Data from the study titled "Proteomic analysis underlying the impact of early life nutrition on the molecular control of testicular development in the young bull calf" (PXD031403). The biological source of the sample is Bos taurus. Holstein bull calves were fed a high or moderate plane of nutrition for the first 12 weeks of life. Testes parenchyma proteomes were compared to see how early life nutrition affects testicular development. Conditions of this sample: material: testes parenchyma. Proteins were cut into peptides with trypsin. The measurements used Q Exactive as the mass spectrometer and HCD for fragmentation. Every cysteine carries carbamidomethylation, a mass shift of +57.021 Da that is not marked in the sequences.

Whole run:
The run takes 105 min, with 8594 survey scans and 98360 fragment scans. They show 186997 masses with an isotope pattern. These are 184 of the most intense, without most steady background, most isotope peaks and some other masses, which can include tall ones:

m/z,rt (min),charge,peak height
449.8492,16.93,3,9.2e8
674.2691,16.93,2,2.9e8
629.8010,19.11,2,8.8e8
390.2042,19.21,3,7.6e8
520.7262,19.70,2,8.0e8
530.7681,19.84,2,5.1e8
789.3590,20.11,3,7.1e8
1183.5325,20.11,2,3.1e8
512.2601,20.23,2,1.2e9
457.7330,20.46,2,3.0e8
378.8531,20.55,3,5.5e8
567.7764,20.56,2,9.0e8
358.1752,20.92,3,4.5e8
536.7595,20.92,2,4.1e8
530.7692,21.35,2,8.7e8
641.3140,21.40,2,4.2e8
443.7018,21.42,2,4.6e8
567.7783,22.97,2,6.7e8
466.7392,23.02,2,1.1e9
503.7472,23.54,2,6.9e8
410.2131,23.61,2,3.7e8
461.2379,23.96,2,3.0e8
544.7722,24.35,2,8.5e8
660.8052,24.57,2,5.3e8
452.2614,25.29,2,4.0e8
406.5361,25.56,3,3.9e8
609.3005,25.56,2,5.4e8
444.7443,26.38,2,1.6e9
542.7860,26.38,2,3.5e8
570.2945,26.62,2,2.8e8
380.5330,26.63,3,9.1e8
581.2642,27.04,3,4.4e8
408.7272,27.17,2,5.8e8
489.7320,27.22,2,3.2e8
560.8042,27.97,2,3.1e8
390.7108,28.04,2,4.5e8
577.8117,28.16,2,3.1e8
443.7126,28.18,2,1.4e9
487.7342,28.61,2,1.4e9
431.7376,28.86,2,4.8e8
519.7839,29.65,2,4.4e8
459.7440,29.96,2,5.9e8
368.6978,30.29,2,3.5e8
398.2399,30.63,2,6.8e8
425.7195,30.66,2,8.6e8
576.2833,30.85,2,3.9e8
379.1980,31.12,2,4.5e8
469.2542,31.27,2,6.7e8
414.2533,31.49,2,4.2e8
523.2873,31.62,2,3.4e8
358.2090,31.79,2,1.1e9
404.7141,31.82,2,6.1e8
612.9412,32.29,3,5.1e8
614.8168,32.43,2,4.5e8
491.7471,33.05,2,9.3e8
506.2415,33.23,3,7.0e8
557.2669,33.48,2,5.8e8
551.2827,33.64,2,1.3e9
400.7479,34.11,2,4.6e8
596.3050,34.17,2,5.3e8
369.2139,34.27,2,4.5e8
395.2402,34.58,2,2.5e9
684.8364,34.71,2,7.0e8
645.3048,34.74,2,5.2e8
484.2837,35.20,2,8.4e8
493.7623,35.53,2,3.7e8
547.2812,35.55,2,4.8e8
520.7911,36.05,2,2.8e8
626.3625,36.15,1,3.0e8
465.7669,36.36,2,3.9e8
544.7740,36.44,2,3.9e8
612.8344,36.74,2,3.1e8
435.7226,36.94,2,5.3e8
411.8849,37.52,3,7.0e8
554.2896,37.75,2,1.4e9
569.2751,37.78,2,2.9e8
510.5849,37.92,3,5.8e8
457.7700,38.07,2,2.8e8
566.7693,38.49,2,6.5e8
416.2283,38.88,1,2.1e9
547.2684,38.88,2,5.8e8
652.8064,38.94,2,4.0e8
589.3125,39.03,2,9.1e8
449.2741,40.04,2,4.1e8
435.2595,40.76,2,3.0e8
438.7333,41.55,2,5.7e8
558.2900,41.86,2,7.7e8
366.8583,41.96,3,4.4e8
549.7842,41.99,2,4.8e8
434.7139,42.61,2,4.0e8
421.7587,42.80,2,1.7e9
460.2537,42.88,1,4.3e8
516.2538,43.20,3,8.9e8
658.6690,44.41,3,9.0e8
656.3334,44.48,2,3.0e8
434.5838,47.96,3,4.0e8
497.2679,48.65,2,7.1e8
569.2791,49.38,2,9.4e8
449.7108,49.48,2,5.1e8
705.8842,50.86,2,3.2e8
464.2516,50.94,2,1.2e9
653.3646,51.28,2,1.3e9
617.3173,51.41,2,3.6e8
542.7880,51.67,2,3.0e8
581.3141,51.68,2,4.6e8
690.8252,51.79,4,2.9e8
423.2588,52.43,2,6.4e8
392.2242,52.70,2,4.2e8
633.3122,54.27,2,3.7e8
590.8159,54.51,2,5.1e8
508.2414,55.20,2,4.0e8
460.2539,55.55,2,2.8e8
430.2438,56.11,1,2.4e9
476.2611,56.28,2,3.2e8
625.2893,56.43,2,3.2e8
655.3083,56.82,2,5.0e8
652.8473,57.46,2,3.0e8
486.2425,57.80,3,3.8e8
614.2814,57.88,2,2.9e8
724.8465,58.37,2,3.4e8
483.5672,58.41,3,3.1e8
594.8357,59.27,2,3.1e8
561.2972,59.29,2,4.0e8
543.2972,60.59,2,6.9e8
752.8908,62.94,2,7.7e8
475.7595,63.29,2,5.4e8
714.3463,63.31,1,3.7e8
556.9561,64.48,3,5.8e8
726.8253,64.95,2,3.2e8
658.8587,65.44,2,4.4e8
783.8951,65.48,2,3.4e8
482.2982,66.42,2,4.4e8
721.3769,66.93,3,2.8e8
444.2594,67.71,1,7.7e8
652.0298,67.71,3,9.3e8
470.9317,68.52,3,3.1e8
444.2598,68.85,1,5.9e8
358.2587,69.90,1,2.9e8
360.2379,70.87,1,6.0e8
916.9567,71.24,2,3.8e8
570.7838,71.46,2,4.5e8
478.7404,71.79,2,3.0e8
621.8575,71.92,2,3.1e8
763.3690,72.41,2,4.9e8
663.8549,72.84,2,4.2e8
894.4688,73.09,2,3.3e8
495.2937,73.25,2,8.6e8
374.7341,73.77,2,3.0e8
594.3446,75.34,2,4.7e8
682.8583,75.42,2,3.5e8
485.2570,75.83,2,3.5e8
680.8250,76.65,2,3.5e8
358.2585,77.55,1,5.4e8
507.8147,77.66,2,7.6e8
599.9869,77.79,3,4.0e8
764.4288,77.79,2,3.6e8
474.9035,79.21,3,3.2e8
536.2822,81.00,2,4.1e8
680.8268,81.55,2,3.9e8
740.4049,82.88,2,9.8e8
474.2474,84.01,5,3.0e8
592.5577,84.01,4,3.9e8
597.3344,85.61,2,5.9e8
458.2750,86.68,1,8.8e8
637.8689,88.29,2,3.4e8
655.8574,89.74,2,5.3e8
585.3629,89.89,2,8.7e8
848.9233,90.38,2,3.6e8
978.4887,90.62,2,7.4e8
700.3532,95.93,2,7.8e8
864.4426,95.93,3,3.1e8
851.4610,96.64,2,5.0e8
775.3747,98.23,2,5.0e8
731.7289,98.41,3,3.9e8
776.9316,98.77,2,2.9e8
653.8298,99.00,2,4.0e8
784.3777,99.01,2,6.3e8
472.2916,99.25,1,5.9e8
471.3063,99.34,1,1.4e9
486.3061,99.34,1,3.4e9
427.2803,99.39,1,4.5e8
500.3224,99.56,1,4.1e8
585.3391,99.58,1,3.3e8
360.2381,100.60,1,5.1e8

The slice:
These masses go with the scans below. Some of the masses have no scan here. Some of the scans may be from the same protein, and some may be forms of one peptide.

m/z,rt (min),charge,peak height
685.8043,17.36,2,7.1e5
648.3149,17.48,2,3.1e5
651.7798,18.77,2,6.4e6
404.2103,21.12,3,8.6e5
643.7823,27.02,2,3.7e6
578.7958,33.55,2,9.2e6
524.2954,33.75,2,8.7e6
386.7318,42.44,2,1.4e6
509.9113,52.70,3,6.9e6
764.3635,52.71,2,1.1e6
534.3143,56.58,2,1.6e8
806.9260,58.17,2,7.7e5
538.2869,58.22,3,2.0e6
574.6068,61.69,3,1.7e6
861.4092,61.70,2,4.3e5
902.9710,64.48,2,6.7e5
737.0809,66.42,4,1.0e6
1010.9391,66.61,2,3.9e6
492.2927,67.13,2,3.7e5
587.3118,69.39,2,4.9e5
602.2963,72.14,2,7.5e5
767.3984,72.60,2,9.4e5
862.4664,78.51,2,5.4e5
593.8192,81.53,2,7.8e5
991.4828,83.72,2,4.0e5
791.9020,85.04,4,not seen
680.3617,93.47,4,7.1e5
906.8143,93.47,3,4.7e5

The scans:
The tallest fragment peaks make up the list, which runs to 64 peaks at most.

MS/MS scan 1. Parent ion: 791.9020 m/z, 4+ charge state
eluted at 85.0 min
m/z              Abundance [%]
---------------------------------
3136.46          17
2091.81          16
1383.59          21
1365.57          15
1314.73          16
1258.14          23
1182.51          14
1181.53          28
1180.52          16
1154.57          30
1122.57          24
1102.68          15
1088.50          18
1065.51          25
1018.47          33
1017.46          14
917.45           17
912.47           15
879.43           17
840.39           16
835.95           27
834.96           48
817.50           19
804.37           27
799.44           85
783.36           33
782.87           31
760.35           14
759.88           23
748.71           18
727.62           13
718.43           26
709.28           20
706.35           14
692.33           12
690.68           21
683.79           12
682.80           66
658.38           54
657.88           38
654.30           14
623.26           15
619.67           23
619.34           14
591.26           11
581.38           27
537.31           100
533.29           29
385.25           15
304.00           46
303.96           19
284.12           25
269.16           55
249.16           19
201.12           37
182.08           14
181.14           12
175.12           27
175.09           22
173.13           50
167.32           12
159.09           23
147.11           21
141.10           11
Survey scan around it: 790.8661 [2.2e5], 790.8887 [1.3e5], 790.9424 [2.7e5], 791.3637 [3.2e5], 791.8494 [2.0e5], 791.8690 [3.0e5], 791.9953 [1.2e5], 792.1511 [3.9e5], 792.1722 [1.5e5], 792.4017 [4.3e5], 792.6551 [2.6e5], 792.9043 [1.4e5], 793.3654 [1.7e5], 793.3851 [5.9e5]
Peak annotations:
y_1 175.12
y_3 385.25
y_5 581.38
y_6 718.43
y_7 817.50
y_10 1102.68
y_12 1314.73
y_12^2+ 657.88
y_15^2+ 799.44
y_15^3+ 533.29
y_16^2+ 834.96
b_11 1182.51
b_13 1383.59
b_13-H2O 1365.57
internal PAD 284.12
y_12^2+ iso1 658.38
Candidate: SSSSQTLTQFDSNIAPADPDTAIVHPVPIR [90%]
Source protein: RALBP1 associated Eps domain containing 1 (REPS1, F6Q4T4)

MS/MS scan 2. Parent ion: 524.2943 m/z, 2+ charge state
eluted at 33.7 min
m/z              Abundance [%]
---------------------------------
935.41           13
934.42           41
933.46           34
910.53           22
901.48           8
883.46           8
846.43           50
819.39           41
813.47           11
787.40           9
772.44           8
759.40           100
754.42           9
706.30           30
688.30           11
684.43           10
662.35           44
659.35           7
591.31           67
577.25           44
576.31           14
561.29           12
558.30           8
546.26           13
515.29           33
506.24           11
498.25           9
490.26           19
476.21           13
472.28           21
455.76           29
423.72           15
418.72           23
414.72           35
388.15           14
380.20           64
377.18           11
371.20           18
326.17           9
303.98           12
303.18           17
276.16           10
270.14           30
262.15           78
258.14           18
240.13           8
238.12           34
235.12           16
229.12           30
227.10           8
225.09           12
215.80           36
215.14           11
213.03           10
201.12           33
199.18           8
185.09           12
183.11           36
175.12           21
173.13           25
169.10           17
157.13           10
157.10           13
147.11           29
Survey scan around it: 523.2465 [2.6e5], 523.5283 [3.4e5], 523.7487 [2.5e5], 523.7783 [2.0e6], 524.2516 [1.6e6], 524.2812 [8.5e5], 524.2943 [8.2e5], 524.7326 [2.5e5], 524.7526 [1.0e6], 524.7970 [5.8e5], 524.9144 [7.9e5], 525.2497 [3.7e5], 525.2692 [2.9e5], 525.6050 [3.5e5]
Peak annotations:
y_1 147.11
y_2 276.16
y_4 472.28
y_6 684.43
y_7 813.47
y_8 910.53
y_8^2+ 455.76
b_2 235.12
b_5 576.31
b_7 772.44
b_8 901.48
y_2-H2O 258.14
b_5-H2O 558.30
b_7-H2O 754.42
b_8-H2O 883.46
prec-H2O^2+ 515.29
Candidate: HPEVLPVEK [99%]
Source protein: RALBP1 associated Eps domain containing 1 (REPS1, F6Q4T4)

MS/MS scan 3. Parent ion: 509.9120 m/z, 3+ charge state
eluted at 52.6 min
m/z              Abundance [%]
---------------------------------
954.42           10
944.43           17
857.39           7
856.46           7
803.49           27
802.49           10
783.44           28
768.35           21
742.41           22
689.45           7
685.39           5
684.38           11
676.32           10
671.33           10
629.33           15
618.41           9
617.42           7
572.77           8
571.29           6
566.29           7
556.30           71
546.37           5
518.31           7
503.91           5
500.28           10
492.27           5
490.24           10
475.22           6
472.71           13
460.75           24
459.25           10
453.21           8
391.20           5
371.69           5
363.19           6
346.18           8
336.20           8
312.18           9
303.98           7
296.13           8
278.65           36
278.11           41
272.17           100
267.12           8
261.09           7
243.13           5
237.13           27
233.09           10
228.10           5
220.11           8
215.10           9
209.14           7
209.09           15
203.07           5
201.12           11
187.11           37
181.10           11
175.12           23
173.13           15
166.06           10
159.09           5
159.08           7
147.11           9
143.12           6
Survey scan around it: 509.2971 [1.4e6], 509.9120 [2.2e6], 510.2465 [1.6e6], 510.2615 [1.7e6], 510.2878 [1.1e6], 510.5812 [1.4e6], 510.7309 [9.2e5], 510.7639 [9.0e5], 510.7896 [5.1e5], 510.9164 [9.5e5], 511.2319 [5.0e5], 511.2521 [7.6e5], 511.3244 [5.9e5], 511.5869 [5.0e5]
Peak annotations:
y_1 175.12
y_2 312.18
y_3 459.25
y_4 556.30
y_4^2+ 278.65
y_6^2+ 371.69
y_8 944.43
y_8^2+ 472.71
y_10^2+ 572.77
b_2-NH3 209.09
b_3-NH3 296.13
b_5-H2O 453.21
b_6-H2O 566.29
b_8-H2O 768.35
b_10-H2O 954.42
prec-H2O^3+ 503.91
Candidate: QPSASLSDADPFHR [99%]
Source protein: EMD protein (EMD, Q3SX08)
Likely also present: YNIELDPR [z=2] - y_2 272.17, b_2 278.11, b_3 391.20, y_4 500.28, y_5 629.33, y_6 742.41

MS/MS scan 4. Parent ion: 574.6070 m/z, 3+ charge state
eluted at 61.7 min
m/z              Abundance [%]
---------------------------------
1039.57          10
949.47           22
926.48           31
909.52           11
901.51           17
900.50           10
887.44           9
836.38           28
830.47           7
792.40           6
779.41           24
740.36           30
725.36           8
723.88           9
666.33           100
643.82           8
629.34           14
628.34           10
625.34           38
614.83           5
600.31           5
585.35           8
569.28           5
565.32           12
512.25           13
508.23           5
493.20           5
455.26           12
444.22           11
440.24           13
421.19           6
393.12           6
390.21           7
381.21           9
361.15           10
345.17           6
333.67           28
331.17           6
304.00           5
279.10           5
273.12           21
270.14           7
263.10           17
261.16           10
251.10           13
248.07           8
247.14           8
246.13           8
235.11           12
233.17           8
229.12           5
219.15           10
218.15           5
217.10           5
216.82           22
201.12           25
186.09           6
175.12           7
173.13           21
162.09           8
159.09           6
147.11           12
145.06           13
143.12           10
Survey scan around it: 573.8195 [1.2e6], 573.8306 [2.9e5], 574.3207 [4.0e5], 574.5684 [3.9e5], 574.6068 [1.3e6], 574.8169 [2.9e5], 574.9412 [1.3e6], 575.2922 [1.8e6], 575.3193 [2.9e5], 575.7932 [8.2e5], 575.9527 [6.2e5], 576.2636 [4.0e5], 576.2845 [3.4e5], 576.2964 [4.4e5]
Peak annotations:
y_1 175.12
y_4 440.24
y_5 569.28
y_6 666.33
y_6^2+ 333.67
y_7 779.41
y_7^2+ 390.21
y_8 926.48
y_9 1039.57
y_10^2+ 600.31
y_11^2+ 643.82
y_12^2+ 725.36
b_2 145.06
b_3 273.12
y_7-H2O^2+ 381.21
internal CIF 421.19
internal SCIF 508.23
Candidate: SGQYSCIFLPEHAGR [99%]
Source protein: Basigin (BSG, F6RFP6)

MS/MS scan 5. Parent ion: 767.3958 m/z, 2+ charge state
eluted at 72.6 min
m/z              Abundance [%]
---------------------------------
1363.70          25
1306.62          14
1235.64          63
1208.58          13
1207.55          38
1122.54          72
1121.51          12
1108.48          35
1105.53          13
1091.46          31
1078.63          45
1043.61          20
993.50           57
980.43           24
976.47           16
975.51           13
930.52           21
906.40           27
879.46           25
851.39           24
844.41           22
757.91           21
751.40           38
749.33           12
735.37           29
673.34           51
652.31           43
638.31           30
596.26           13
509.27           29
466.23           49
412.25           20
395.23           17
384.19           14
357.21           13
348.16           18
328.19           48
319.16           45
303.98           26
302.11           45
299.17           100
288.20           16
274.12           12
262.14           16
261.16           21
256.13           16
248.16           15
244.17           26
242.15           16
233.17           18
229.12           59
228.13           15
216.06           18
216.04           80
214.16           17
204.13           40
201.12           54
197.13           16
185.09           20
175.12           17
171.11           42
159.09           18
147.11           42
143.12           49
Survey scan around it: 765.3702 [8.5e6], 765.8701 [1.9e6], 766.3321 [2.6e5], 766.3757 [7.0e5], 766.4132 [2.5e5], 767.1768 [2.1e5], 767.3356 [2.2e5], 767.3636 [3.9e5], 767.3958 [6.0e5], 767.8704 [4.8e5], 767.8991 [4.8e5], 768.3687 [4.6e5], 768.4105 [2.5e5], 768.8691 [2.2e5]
Peak annotations:
y_1 147.11
y_2 248.16
y_3 395.23
y_4 509.27
y_5 638.31
y_6 751.40
y_7 879.46
y_8 993.50
y_9 1122.54
y_10 1235.64
y_11 1363.70
b_2 171.11
b_3 299.17
b_4 412.25
y_8-NH3 976.47
y_9-NH3 1105.53
y_11-H2O^2+ 673.34
a_2 143.12
Candidate: AVQLENQLENFTK [99%]
Source protein: Mitofusin 1 (MFN1, F1MPL1)

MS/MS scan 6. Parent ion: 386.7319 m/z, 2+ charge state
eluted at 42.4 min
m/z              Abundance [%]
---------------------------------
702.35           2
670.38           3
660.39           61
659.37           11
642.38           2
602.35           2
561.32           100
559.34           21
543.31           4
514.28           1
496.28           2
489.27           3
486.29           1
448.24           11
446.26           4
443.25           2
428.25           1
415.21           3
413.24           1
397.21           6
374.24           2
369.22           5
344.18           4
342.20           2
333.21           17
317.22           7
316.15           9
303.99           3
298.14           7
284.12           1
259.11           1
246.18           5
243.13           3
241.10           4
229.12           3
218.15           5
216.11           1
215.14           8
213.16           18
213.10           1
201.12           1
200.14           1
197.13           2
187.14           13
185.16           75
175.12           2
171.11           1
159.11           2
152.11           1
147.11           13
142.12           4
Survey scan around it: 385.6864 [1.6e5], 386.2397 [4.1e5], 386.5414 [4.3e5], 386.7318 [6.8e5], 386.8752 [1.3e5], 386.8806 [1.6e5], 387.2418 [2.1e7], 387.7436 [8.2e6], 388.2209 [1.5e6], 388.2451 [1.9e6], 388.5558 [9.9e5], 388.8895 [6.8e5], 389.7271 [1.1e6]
Peak annotations:
y_1 147.11
y_3 317.22
y_4 374.24
y_5 489.27
y_6 602.35
y_7 659.37
b_2 171.11
Candidate: IGIDGGLK [90%]
Source protein: Long-chain-fatty-acid--CoA ligase (ACSL5, A0AAA9U1A1)

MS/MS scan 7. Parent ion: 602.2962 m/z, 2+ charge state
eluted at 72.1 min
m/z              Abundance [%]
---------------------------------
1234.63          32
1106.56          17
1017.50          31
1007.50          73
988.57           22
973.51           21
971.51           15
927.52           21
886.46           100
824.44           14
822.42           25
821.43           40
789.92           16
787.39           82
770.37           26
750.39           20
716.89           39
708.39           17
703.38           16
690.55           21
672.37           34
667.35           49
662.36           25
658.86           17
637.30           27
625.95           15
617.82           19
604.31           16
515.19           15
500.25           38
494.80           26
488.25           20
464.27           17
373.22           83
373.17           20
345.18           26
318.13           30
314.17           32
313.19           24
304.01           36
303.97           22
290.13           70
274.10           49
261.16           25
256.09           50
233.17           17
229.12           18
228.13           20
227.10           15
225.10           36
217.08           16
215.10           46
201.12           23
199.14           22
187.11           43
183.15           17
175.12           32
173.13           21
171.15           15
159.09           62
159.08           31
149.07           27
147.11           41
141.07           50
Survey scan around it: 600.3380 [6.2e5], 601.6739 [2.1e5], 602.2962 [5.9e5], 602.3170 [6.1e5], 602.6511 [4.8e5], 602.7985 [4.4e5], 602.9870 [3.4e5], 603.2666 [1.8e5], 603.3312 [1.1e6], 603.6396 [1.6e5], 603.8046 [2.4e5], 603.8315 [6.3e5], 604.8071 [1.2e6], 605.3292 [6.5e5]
Peak annotations:
y_1 175.12
y_3 373.22
y_4 488.25
y_6 672.37
y_7 787.39
y_8 886.46
y_9 1017.50
b_2 318.13
y_7-NH3 770.37
y_9-H2O^2+ 500.25
a_2 290.13
imm(W) 159.09
Candidate: WMVDAIDPTR [99%]
Source protein: Outer mitochondrial transmembrane helix translocase (ATAD1, F6QV99)
Likely also present: GTDVVVNLWALHHSEK [z=3] - y_1 147.11, b_2 159.08, b_3 274.10, b_4 373.17, y_5 637.30, y_6 750.39, y_7 821.43, y_8 1007.50, y_10 1234.63

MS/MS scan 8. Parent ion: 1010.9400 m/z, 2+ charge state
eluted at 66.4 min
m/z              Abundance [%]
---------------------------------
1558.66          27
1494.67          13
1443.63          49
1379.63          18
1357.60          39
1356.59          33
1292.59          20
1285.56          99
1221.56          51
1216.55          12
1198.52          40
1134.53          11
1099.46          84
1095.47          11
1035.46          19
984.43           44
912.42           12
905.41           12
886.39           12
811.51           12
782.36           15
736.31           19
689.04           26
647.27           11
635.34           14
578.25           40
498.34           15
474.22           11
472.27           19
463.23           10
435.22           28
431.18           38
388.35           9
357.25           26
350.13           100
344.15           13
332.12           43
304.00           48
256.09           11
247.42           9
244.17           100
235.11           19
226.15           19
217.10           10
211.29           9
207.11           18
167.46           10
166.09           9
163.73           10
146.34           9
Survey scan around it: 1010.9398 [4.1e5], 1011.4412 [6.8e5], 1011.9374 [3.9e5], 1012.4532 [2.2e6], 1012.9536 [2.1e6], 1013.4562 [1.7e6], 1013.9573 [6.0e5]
Peak annotations:
y_2 244.17
y_3 357.25
y_4 472.27
y_5 635.34
y_8 984.43
y_9 1099.46
y_10 1198.52
y_11 1285.56
y_12 1356.59
y_13 1443.63
y_14 1558.66
b_2 235.11
b_3 350.13
b_5 578.25
b_7 736.31
y_2-H2O 226.15
y_9-CH4SO 1035.46
y_10-CH4SO 1134.53
y_11-CH4SO 1221.56
y_13-CH4SO 1379.63
b_2-H2O 217.10
b_3-H2O 332.12
b_6-H2O 647.27
a_2 207.11
internal DLD 344.15
internal SDLD 431.18
y_12 iso1 1357.60
Candidate: FSDLDSASVDSDM[Oxidation]YDLPK [99%]
Source protein: EMD protein (EMD, Q3SX08)

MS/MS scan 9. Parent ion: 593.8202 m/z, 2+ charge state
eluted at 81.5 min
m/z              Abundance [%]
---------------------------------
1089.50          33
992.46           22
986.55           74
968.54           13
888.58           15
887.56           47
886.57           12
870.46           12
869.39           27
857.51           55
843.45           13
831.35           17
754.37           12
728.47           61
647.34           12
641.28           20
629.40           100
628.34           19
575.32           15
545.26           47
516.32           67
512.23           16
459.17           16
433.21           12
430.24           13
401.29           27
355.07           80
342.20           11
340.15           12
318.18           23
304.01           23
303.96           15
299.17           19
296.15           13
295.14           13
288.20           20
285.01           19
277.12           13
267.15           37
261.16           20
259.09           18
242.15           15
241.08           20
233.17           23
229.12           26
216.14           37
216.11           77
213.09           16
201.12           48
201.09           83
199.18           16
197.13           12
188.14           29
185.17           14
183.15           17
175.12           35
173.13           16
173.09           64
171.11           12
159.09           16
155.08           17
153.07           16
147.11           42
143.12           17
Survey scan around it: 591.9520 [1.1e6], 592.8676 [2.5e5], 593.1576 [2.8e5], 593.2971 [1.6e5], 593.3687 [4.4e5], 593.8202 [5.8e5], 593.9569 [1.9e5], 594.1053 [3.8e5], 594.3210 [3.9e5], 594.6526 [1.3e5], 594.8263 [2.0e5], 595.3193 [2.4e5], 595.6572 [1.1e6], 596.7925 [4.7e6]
Peak annotations:
y_1 175.12
y_2 288.20
y_3 401.29
y_4 516.32
y_5 629.40
y_6 728.47
y_7 857.51
y_8 986.55
b_2 201.09
b_4 459.17
y_8-H2O 968.54
a_2 173.09
internal EVL 342.20
Candidate: AEEEVLDILR [99%]
Source protein: BTB/POZ domain-containing protein KCTD18 (KCTD18, Q29RJ0)

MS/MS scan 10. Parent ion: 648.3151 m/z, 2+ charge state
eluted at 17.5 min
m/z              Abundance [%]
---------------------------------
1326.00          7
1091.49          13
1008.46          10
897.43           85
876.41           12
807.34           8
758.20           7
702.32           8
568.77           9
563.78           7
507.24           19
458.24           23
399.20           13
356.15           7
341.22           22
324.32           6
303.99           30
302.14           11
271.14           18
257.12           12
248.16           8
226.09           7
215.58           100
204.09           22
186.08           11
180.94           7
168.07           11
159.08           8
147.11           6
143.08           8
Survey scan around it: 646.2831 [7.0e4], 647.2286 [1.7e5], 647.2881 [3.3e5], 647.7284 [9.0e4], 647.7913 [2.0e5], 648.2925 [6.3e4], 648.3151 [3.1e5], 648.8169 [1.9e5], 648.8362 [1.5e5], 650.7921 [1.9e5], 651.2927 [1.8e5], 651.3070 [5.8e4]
Peak annotations:
y_1 147.11
y_3 341.22
y_9 897.43
b_2 143.08
b_3 271.14
b_4 399.20
y_10-NH3 1008.46
Candidate: AAQQPSGGEEPPK [90%]
Source protein: NOP14 nucleolar protein (NOP14, F6RNL0)

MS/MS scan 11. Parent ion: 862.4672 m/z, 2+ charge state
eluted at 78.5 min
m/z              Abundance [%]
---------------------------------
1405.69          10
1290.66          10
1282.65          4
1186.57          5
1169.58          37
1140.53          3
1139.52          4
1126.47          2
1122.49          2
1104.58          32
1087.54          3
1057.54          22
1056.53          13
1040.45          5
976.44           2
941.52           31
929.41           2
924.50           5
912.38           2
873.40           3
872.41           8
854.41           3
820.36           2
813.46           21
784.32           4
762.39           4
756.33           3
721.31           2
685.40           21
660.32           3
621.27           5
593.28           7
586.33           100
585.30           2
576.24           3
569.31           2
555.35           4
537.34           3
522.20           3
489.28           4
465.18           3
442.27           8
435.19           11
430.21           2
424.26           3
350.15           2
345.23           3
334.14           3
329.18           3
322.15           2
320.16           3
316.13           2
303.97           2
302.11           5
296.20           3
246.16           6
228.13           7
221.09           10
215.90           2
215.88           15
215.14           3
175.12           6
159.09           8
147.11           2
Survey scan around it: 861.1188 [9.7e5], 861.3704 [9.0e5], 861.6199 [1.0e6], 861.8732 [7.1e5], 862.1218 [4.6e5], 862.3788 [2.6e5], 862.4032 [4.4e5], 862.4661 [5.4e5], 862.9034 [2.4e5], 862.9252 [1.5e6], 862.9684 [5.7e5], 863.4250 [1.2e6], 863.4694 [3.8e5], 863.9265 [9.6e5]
Peak annotations:
y_1 175.12
y_5 660.32
y_7 872.41
y_10 1169.58
y_10^2+ 585.30
y_11 1282.65
b_2 215.14
b_4 442.27
b_5 555.35
y_7-H2O 854.41
b_3-H2O 296.20
b_4-H2O 424.26
b_5-H2O 537.34
Candidate: LTVQIPTVPDEVQER [90%]
Source protein: Poly [ADP-ribose] polymerase (PARP14, F1ML90)
Likely also present: YGVDWYQQVPGSGLR [z=2] - b_2 221.09, b_3 320.16, y_3 345.23, b_4 435.19, y_5 489.28, y_6 586.33, b_5 621.27, y_7 685.40, y_8 813.46, b_7 912.38, y_9 941.52, b_8 1040.45, y_10 1104.58, b_9 1139.52, y_11 1290.66, y_12 1405.69

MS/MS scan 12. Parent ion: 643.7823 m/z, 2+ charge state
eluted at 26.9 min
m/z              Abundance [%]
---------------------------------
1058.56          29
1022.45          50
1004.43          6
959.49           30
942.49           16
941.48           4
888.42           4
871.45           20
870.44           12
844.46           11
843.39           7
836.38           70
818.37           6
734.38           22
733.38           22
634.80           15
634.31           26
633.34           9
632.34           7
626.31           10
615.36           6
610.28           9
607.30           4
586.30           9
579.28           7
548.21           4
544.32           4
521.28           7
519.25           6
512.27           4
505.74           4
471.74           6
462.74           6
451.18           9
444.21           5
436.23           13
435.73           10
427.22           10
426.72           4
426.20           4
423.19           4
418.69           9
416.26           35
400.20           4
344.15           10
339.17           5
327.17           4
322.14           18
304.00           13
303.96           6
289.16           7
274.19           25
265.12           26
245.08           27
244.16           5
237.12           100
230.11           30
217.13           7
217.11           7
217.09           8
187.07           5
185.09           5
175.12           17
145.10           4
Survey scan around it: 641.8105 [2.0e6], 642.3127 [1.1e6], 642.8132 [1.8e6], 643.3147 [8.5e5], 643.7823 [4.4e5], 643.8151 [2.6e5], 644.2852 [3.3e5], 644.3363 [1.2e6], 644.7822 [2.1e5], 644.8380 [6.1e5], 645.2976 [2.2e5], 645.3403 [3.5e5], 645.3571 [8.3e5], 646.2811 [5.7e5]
Peak annotations:
y_6 610.28
y_8 836.38
y_8^2+ 418.69
y_10 1022.45
b_2 265.12
b_3 322.14
b_4 451.18
y_8-H2O 818.37
a_2 237.12
a_4 423.19
Candidate: TYGEPESMGTSK [90%]
Source protein: EMD protein (EMD, Q3SX08)
Likely also present: TQVDTQAQQLR [z=2] - y_1 175.12, b_2 230.11, y_3 416.26, b_4 444.21, y_4 544.32, y_5 615.36, y_7 844.46, y_8 959.49, y_9 1058.56

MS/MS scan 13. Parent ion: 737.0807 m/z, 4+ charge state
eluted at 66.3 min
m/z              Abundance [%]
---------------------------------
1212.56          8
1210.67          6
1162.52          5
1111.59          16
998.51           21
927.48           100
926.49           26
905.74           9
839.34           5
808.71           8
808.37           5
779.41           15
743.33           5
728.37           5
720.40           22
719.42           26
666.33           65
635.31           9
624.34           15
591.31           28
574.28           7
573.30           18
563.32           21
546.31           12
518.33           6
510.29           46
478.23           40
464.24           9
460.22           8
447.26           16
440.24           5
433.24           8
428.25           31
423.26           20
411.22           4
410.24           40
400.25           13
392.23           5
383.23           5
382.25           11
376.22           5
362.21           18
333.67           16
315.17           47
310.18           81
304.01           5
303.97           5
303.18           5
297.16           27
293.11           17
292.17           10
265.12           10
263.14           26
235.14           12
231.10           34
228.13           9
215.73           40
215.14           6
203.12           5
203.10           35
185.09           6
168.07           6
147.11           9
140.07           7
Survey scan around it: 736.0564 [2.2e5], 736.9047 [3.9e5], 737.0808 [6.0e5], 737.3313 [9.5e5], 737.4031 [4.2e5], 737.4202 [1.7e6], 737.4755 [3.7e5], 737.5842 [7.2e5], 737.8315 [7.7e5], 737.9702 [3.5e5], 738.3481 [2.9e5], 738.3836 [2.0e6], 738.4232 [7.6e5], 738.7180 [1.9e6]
Against scan 4, this peptide measures about 1223.49 Da heavier. The peaks in common include scan 4's y_4, y_6, y_6^2+, y_7 and y_8.
Peak annotations:
y_3 303.18
y_4 440.24
y_6 666.33
y_6^2+ 333.67
y_7 779.41
y_8 926.49
y_20^2+ 1162.52
y_21^3+ 808.37
y_23^3+ 905.74
b_2 231.10
y_11-NH3^2+ 635.31
a_2 203.10
y_21^3+ iso1 808.71
Candidate: TEYEVDSEDRSGQYSCIFLPEHAGR [90%]
Source protein: Basigin (BSG, F6RFP6)

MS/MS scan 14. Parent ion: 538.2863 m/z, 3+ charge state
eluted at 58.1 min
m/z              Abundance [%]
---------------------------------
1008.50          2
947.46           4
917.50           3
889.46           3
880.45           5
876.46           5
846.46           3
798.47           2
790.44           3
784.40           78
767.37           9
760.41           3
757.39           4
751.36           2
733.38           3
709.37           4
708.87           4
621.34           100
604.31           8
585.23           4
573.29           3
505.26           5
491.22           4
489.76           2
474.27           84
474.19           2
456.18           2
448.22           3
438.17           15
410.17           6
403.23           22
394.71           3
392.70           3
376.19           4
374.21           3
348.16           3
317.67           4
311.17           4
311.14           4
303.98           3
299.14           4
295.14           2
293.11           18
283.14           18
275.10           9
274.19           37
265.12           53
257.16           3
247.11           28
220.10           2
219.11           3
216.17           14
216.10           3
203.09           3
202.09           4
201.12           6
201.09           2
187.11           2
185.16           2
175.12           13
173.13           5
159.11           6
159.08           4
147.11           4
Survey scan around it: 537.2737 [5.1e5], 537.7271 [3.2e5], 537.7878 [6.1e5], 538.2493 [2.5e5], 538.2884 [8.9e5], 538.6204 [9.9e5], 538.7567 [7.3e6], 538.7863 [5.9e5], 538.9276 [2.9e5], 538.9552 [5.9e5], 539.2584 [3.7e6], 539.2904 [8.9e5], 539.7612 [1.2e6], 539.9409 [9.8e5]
Peak annotations:
y_1 175.12
y_3 376.19
y_4 491.22
y_5 604.31
y_6 767.37
y_7 880.45
y_8 1008.50
y_9^2+ 573.29
y_12^2+ 708.87
y_13^2+ 757.39
y_13^3+ 505.26
y_4-NH3 474.19
y_12^2+ iso1 709.37
Candidate: VPSAIHQLYLDSNR [90%]
Source protein: Prolargin (PRELP, Q9GKN8)
Likely also present: EYYFAEVR [z=2] - y_2 274.19, b_2 293.11, y_3 403.23, b_3 456.18, y_4 474.27, y_5 621.34, y_6 784.40, y_7 947.46

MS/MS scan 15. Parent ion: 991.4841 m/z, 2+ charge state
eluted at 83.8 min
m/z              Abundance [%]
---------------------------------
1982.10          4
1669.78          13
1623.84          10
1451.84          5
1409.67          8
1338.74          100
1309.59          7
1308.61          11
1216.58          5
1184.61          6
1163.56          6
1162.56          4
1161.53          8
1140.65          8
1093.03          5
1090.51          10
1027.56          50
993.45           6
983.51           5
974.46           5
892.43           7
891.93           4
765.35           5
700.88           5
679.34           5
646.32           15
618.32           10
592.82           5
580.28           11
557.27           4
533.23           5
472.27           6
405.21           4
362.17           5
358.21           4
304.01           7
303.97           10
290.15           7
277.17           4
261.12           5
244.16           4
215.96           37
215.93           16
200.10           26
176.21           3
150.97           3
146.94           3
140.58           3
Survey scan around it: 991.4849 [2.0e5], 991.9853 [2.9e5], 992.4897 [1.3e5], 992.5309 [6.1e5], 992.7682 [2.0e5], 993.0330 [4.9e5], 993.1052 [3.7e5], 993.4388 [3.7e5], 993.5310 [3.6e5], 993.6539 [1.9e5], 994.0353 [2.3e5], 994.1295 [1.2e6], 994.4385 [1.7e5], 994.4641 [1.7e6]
Peak annotations:
y_6 765.35
y_9 1090.51
y_10 1161.53
y_11 1308.61
y_12 1409.67
y_14 1669.78
y_15^2+ 891.93
b_2 200.10
y_15^2+ iso1 892.43
Candidate: AQLPYTFAVPESCEELK [90%]
Source protein: NOP14 nucleolar protein (NOP14, F6RNL0)

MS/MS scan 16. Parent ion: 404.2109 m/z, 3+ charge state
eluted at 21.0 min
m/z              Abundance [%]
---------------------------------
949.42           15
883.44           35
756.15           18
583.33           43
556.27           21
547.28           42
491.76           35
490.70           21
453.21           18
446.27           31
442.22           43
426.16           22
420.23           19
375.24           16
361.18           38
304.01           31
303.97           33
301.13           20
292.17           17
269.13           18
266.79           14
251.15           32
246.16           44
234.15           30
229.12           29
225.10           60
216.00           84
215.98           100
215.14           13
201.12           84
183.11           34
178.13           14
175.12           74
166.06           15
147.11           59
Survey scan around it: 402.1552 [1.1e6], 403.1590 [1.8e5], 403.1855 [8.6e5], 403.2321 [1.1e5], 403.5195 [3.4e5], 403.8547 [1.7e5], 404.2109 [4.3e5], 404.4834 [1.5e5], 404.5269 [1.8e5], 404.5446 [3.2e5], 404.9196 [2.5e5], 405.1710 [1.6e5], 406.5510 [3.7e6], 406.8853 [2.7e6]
Peak annotations:
y_1 175.12
y_3 375.24
y_4 446.27
y_5 583.33
y_5^2+ 292.17
y_8 883.44
y_9^2+ 491.76
b_2 229.12
y_10-H2O^2+ 547.28
a_2 201.12
Candidate: VEVNGEHATVR [98%]
Source protein: Tubulin-specific chaperone E (TBCE, Q32KS0)

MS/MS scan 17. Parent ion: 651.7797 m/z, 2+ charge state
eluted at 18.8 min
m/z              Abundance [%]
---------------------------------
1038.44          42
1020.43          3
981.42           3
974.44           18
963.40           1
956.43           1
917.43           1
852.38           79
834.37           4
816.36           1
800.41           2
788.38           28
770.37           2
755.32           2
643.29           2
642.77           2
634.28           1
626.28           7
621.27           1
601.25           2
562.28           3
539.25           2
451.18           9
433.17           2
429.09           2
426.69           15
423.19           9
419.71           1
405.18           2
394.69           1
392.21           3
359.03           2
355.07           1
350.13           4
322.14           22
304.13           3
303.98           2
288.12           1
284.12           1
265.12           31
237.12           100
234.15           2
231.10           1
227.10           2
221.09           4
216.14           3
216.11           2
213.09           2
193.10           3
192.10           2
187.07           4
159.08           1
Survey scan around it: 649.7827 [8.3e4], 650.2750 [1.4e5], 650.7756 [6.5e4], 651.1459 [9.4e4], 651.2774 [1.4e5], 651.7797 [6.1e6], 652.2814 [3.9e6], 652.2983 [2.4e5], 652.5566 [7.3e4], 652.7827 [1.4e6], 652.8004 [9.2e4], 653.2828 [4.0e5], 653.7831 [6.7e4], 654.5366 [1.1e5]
Relative to scan 12, the neutral mass is about 15.99 Da heavier. Recurring here: scan 12's b_2, b_3 and b_4. Moved by the same mass, divided by the ion's charge: scan 12's y_6 to 626.28, y_8 to 852.38, y_8^2+ to 426.69, y_10 to 1038.44.
Peak annotations:
y_2 234.15
y_4 392.21
y_5 539.25
y_6 626.28
y_7 755.32
y_8 852.38
y_8^2+ 426.69
y_9 981.42
y_10 1038.44
b_2 265.12
b_3 322.14
b_4 451.18
y_2-H2O 216.14
y_6-CH4SO 562.28
y_8-CH4SO 788.38
y_8-H2O 834.37
y_8-CH4SO^2+ 394.69
y_9-CH4SO 917.43
y_9-H2O 963.40
y_10-CH4SO 974.44
y_10-H2O 1020.43
b_3-H2O 304.13
b_4-H2O 433.17
a_2 237.12
a_4 423.19
prec-H2O^2+ 642.77
internal GT 159.08
internal GE 187.07
internal YG-CO 193.10
internal YG 221.09
internal EP 227.10
internal GEP 284.12
internal YGE 350.13
Candidate: TYGEPESM[Oxidation]GTSK [99%]
Source protein: EMD protein (EMD, Q3SX08)

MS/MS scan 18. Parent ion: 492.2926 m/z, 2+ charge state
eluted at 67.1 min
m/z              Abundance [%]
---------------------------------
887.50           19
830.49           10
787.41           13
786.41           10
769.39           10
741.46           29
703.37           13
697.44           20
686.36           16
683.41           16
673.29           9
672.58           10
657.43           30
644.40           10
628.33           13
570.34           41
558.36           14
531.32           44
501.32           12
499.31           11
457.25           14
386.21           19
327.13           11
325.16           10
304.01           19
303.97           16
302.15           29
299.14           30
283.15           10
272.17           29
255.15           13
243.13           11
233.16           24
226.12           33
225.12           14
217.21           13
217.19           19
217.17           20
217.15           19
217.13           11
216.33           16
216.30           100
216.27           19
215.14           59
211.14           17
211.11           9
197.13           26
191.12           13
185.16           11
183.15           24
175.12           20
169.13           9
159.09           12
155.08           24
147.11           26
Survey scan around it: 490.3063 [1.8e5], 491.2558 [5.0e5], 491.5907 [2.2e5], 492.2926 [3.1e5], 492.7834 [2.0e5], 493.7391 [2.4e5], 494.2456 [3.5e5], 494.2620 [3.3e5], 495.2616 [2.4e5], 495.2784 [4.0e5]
Peak annotations:
y_1 147.11
y_5 531.32
y_6 644.40
y_7 741.46
b_2 243.13
b_2-H2O 225.12
a_2 215.14
Candidate: EIPLPSLSK [70%]
Source protein: Transcriptional repressor GATA binding 1 (TRPS1, A0A3Q1MM62), if the peptide is right

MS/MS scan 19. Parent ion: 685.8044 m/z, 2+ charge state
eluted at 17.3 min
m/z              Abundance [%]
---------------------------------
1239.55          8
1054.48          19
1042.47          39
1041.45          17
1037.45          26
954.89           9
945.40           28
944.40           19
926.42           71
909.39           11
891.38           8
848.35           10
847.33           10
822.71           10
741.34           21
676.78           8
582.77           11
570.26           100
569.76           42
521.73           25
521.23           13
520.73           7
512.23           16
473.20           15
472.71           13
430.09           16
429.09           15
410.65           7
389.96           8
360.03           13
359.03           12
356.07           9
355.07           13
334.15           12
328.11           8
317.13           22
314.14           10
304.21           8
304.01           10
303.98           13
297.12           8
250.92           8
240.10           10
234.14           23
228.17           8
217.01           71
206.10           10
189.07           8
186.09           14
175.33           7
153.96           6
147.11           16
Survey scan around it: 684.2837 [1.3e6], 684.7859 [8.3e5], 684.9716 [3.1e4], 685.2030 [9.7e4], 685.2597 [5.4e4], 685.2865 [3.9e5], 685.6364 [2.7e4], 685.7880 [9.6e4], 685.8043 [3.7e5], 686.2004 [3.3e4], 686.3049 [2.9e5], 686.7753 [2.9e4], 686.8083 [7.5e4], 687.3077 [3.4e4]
Peak annotations:
y_1 147.11
y_2 234.14
y_4 512.23
y_6 741.34
y_8 926.42
y_9 1054.48
y_11 1239.55
b_2 189.07
b_3 317.13
y_8-NH3 909.39
y_9-NH3 1037.45
y_10-H2O^2+ 582.77
Candidate: MGQQGQTQDYSK [99%]
Source protein: Far upstream element binding protein 1 (FUBP1, A0ABI0P252)

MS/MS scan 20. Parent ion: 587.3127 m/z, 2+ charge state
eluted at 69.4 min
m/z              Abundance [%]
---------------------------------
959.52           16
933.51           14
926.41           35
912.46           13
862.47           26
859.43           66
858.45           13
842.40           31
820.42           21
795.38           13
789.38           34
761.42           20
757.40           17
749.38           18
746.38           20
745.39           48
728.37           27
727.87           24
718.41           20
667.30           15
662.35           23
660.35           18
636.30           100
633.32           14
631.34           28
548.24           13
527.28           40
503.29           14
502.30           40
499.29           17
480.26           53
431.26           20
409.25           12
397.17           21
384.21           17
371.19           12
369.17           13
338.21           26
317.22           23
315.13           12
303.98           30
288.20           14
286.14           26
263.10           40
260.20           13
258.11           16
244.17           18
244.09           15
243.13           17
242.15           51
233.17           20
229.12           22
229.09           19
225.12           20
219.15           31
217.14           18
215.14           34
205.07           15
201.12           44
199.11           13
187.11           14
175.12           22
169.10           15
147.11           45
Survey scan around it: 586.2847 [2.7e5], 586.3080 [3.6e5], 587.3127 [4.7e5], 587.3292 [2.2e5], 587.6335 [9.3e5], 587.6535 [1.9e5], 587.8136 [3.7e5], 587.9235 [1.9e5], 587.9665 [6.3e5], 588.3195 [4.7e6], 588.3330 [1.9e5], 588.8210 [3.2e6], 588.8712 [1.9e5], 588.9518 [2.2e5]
Peak annotations:
y_1 147.11
y_2 260.20
y_5 662.35
y_6 761.42
y_7 862.47
y_8 959.52
y_8^2+ 480.26
a_2 187.11
Candidate: VDPTVWDTIK [85%]
Source protein: Poly [ADP-ribose] polymerase (PARP14, F1ML90)
Likely also present: IQEGVFDINNEANGIK [z=3] - b_2 242.15, y_3 317.22, b_3 371.19, y_4 431.26, y_5 502.30, b_5 527.28, y_6 631.34, y_7 745.39, b_7 789.38, y_8 859.43

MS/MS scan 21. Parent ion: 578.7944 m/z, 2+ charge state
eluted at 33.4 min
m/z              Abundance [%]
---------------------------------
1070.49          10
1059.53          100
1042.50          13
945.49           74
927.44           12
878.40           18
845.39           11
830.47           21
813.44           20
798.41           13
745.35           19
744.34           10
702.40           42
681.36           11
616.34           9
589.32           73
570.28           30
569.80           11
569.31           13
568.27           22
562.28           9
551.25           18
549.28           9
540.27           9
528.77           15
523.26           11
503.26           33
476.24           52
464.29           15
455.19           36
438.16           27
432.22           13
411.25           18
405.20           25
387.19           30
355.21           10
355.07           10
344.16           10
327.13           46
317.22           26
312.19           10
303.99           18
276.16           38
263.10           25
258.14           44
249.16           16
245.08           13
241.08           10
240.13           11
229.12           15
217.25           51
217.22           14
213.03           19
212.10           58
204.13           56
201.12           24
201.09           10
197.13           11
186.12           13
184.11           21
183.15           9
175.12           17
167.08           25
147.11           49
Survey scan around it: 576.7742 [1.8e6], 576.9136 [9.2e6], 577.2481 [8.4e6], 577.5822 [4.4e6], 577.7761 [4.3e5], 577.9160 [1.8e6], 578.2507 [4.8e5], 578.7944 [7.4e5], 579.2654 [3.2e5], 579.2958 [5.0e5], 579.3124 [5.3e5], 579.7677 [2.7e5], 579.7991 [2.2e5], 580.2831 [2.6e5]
Peak annotations:
y_1 147.11
y_2 276.16
y_3 405.20
y_4 476.24
y_5 589.32
y_6 702.40
y_7 830.47
y_8 945.49
y_9 1059.53
b_2 212.10
b_3 327.13
b_4 455.19
b_5 568.27
b_6 681.36
y_2-H2O 258.14
y_3-H2O 387.19
y_7-NH3 813.44
y_9-NH3 1042.50
b_4-NH3 438.16
b_5-NH3 551.25
a_2 184.11
a_5 540.27
prec-NH3^2+ 570.28
internal AE 201.09
Candidate: PNDQILAEEK [99%]
Source protein: Adenosine kinase (ADK, A0AAA9RZ79)

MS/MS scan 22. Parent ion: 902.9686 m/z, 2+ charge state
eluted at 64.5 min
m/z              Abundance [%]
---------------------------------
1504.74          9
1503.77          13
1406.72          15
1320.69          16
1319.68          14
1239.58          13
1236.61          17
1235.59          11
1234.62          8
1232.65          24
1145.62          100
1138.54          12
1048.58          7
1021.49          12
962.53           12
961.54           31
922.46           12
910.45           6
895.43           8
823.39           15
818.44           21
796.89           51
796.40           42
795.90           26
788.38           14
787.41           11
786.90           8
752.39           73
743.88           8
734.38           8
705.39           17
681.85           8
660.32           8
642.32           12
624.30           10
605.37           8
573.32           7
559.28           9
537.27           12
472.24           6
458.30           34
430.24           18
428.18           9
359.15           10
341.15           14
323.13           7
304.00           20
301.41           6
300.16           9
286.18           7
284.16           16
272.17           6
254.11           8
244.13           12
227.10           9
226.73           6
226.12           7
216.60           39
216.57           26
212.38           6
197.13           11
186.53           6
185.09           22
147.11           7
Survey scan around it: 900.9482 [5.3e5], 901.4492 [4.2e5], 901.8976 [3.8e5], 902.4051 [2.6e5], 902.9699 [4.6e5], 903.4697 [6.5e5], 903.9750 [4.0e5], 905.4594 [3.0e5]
Peak annotations:
y_1 147.11
y_4 458.30
y_5 605.37
y_9 961.54
y_10 1048.58
y_11 1145.62
y_11^2+ 573.32
y_12 1232.65
y_13 1319.68
y_14 1406.72
y_15 1503.77
y_15^2+ 752.39
y_16^2+ 795.90
b_7 660.32
y_15-NH3^2+ 743.88
y_16-H2O^2+ 786.90
b_2-H2O 197.13
b_3-H2O 284.16
b_7-H2O 642.32
internal SP 185.09
y_16-H2O^2+ iso1 787.41
y_16^2+ iso1 796.40
y_16^2+ iso2 796.89
y_13 iso1 1320.69
Candidate: LTSPSSSPSPTGTFPTLK [99%]
Source protein: Tubulin-specific chaperone E (TBCE, Q32KS0)

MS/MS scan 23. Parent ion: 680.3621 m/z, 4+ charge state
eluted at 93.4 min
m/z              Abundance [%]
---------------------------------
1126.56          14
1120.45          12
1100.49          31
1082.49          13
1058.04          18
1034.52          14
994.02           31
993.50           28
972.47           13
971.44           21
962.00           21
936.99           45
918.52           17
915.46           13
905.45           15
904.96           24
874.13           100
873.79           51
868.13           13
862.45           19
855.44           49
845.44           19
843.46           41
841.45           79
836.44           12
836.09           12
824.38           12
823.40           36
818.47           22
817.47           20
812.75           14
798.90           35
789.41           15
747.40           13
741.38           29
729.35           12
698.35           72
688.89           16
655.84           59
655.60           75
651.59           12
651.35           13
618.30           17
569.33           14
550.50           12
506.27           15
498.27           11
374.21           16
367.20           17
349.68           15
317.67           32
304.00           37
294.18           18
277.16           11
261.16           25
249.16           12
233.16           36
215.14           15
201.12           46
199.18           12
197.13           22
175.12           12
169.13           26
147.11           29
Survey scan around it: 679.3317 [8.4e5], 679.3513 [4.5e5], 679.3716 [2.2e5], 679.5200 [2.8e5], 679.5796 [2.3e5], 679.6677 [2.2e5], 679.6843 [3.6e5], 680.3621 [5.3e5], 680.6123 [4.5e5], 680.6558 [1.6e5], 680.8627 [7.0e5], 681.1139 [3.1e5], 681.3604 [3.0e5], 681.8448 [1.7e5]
Peak annotations:
y_1 147.11
y_2 294.18
y_6 698.35
y_6^2+ 349.68
y_13^2+ 741.38
y_14^2+ 798.90
y_15^2+ 855.44
y_16^2+ 936.99
y_17^2+ 993.50
y_22^3+ 841.45
y_23^3+ 873.79
y_23^4+ 655.60
b_2 197.13
b_7^2+ 367.20
y_2-NH3 277.16
b_14-NH3^2+ 789.41
b_15-H2O^2+ 845.44
a_2 169.13
internal PSAIH 506.27
y_23^4+ iso1 655.84
y_23^3+ iso1 874.13
Candidate: VPSAIHQLYLDSNRIEAIPSGYFK [90%]
Source protein: Prolargin (PRELP, Q9GKN8)

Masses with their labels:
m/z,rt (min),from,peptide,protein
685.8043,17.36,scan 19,MGQQGQTQDYSK,FUBP1
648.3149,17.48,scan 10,AAQQPSGGEEPPK,NOP14
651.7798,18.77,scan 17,TYGEPESM[Oxidation]GTSK,EMD
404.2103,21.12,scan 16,VEVNGEHATVR,TBCE
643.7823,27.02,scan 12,TYGEPESMGTSK,EMD
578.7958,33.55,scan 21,PNDQILAEEK,ADK
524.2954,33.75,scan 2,HPEVLPVEK,REPS1
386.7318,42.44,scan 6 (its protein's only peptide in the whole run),IGIDGGLK,ACSL5 (rests on one peptide)
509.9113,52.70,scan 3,QPSASLSDADPFHR,EMD
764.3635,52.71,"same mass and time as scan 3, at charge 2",QPSASLSDADPFHR,EMD
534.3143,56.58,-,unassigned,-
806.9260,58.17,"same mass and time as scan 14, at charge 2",VPSAIHQLYLDSNR,PRELP
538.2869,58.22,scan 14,VPSAIHQLYLDSNR,PRELP
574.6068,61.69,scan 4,SGQYSCIFLPEHAGR,BSG
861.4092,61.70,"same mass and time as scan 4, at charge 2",SGQYSCIFLPEHAGR,BSG
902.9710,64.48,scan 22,LTSPSSSPSPTGTFPTLK,TBCE
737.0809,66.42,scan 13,TEYEVDSEDRSGQYSCIFLPEHAGR,BSG
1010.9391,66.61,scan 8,FSDLDSASVDSDM[Oxidation]YDLPK,EMD
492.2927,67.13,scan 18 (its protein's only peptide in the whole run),EIPLPSLSK (uncertain),"TRPS1, if the peptide is right (rests on one peptide)"
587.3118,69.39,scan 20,VDPTVWDTIK,PARP14
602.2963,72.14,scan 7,WMVDAIDPTR,ATAD1
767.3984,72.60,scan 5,AVQLENQLENFTK,MFN1
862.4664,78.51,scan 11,LTVQIPTVPDEVQER,PARP14
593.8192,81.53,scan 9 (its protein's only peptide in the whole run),AEEEVLDILR,KCTD18 (rests on one peptide)
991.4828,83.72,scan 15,AQLPYTFAVPESCEELK,NOP14
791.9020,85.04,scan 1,SSSSQTLTQFDSNIAPADPDTAIVHPVPIR,REPS1
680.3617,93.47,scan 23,VPSAIHQLYLDSNRIEAIPSGYFK,PRELP
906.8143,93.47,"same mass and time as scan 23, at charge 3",VPSAIHQLYLDSNRIEAIPSGYFK,PRELP

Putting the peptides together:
- Scans 1 and 2: 2 peptides of RALBP1 associated Eps domain containing 1 (REPS1, F6Q4T4). These scans cover residues 428-457 and 652-660 of its 795 residues.
- Scans 3, 8, 12 and 17: 3 peptides of EMD protein (EMD, Q3SX08). These scans cover residues 62-79, 105-116 and 120-133 of its 261 residues.
- Scans 4 and 13: 2 peptides of Basigin (BSG, F6RFP6). These scans cover residues 121-145 of its 320 residues.
- Scans 10 and 15: 2 peptides of NOP14 nucleolar protein (NOP14, F6RNL0). These scans cover residues 175-187 and 432-448 of its 919 residues.
- Scans 11 and 20: 2 peptides of Poly [ADP-ribose] polymerase (PARP14, F1ML90). These scans cover residues 87-101 and 404-413 of its 1799 residues.
- Scans 14 and 23: 2 peptides of Prolargin (PRELP, Q9GKN8). These scans cover residues 239-262 of its 381 residues.
- Scans 16 and 22: 2 peptides of Tubulin-specific chaperone E (TBCE, Q32KS0). These scans cover residues 14-24 and 191-208 of its 528 residues.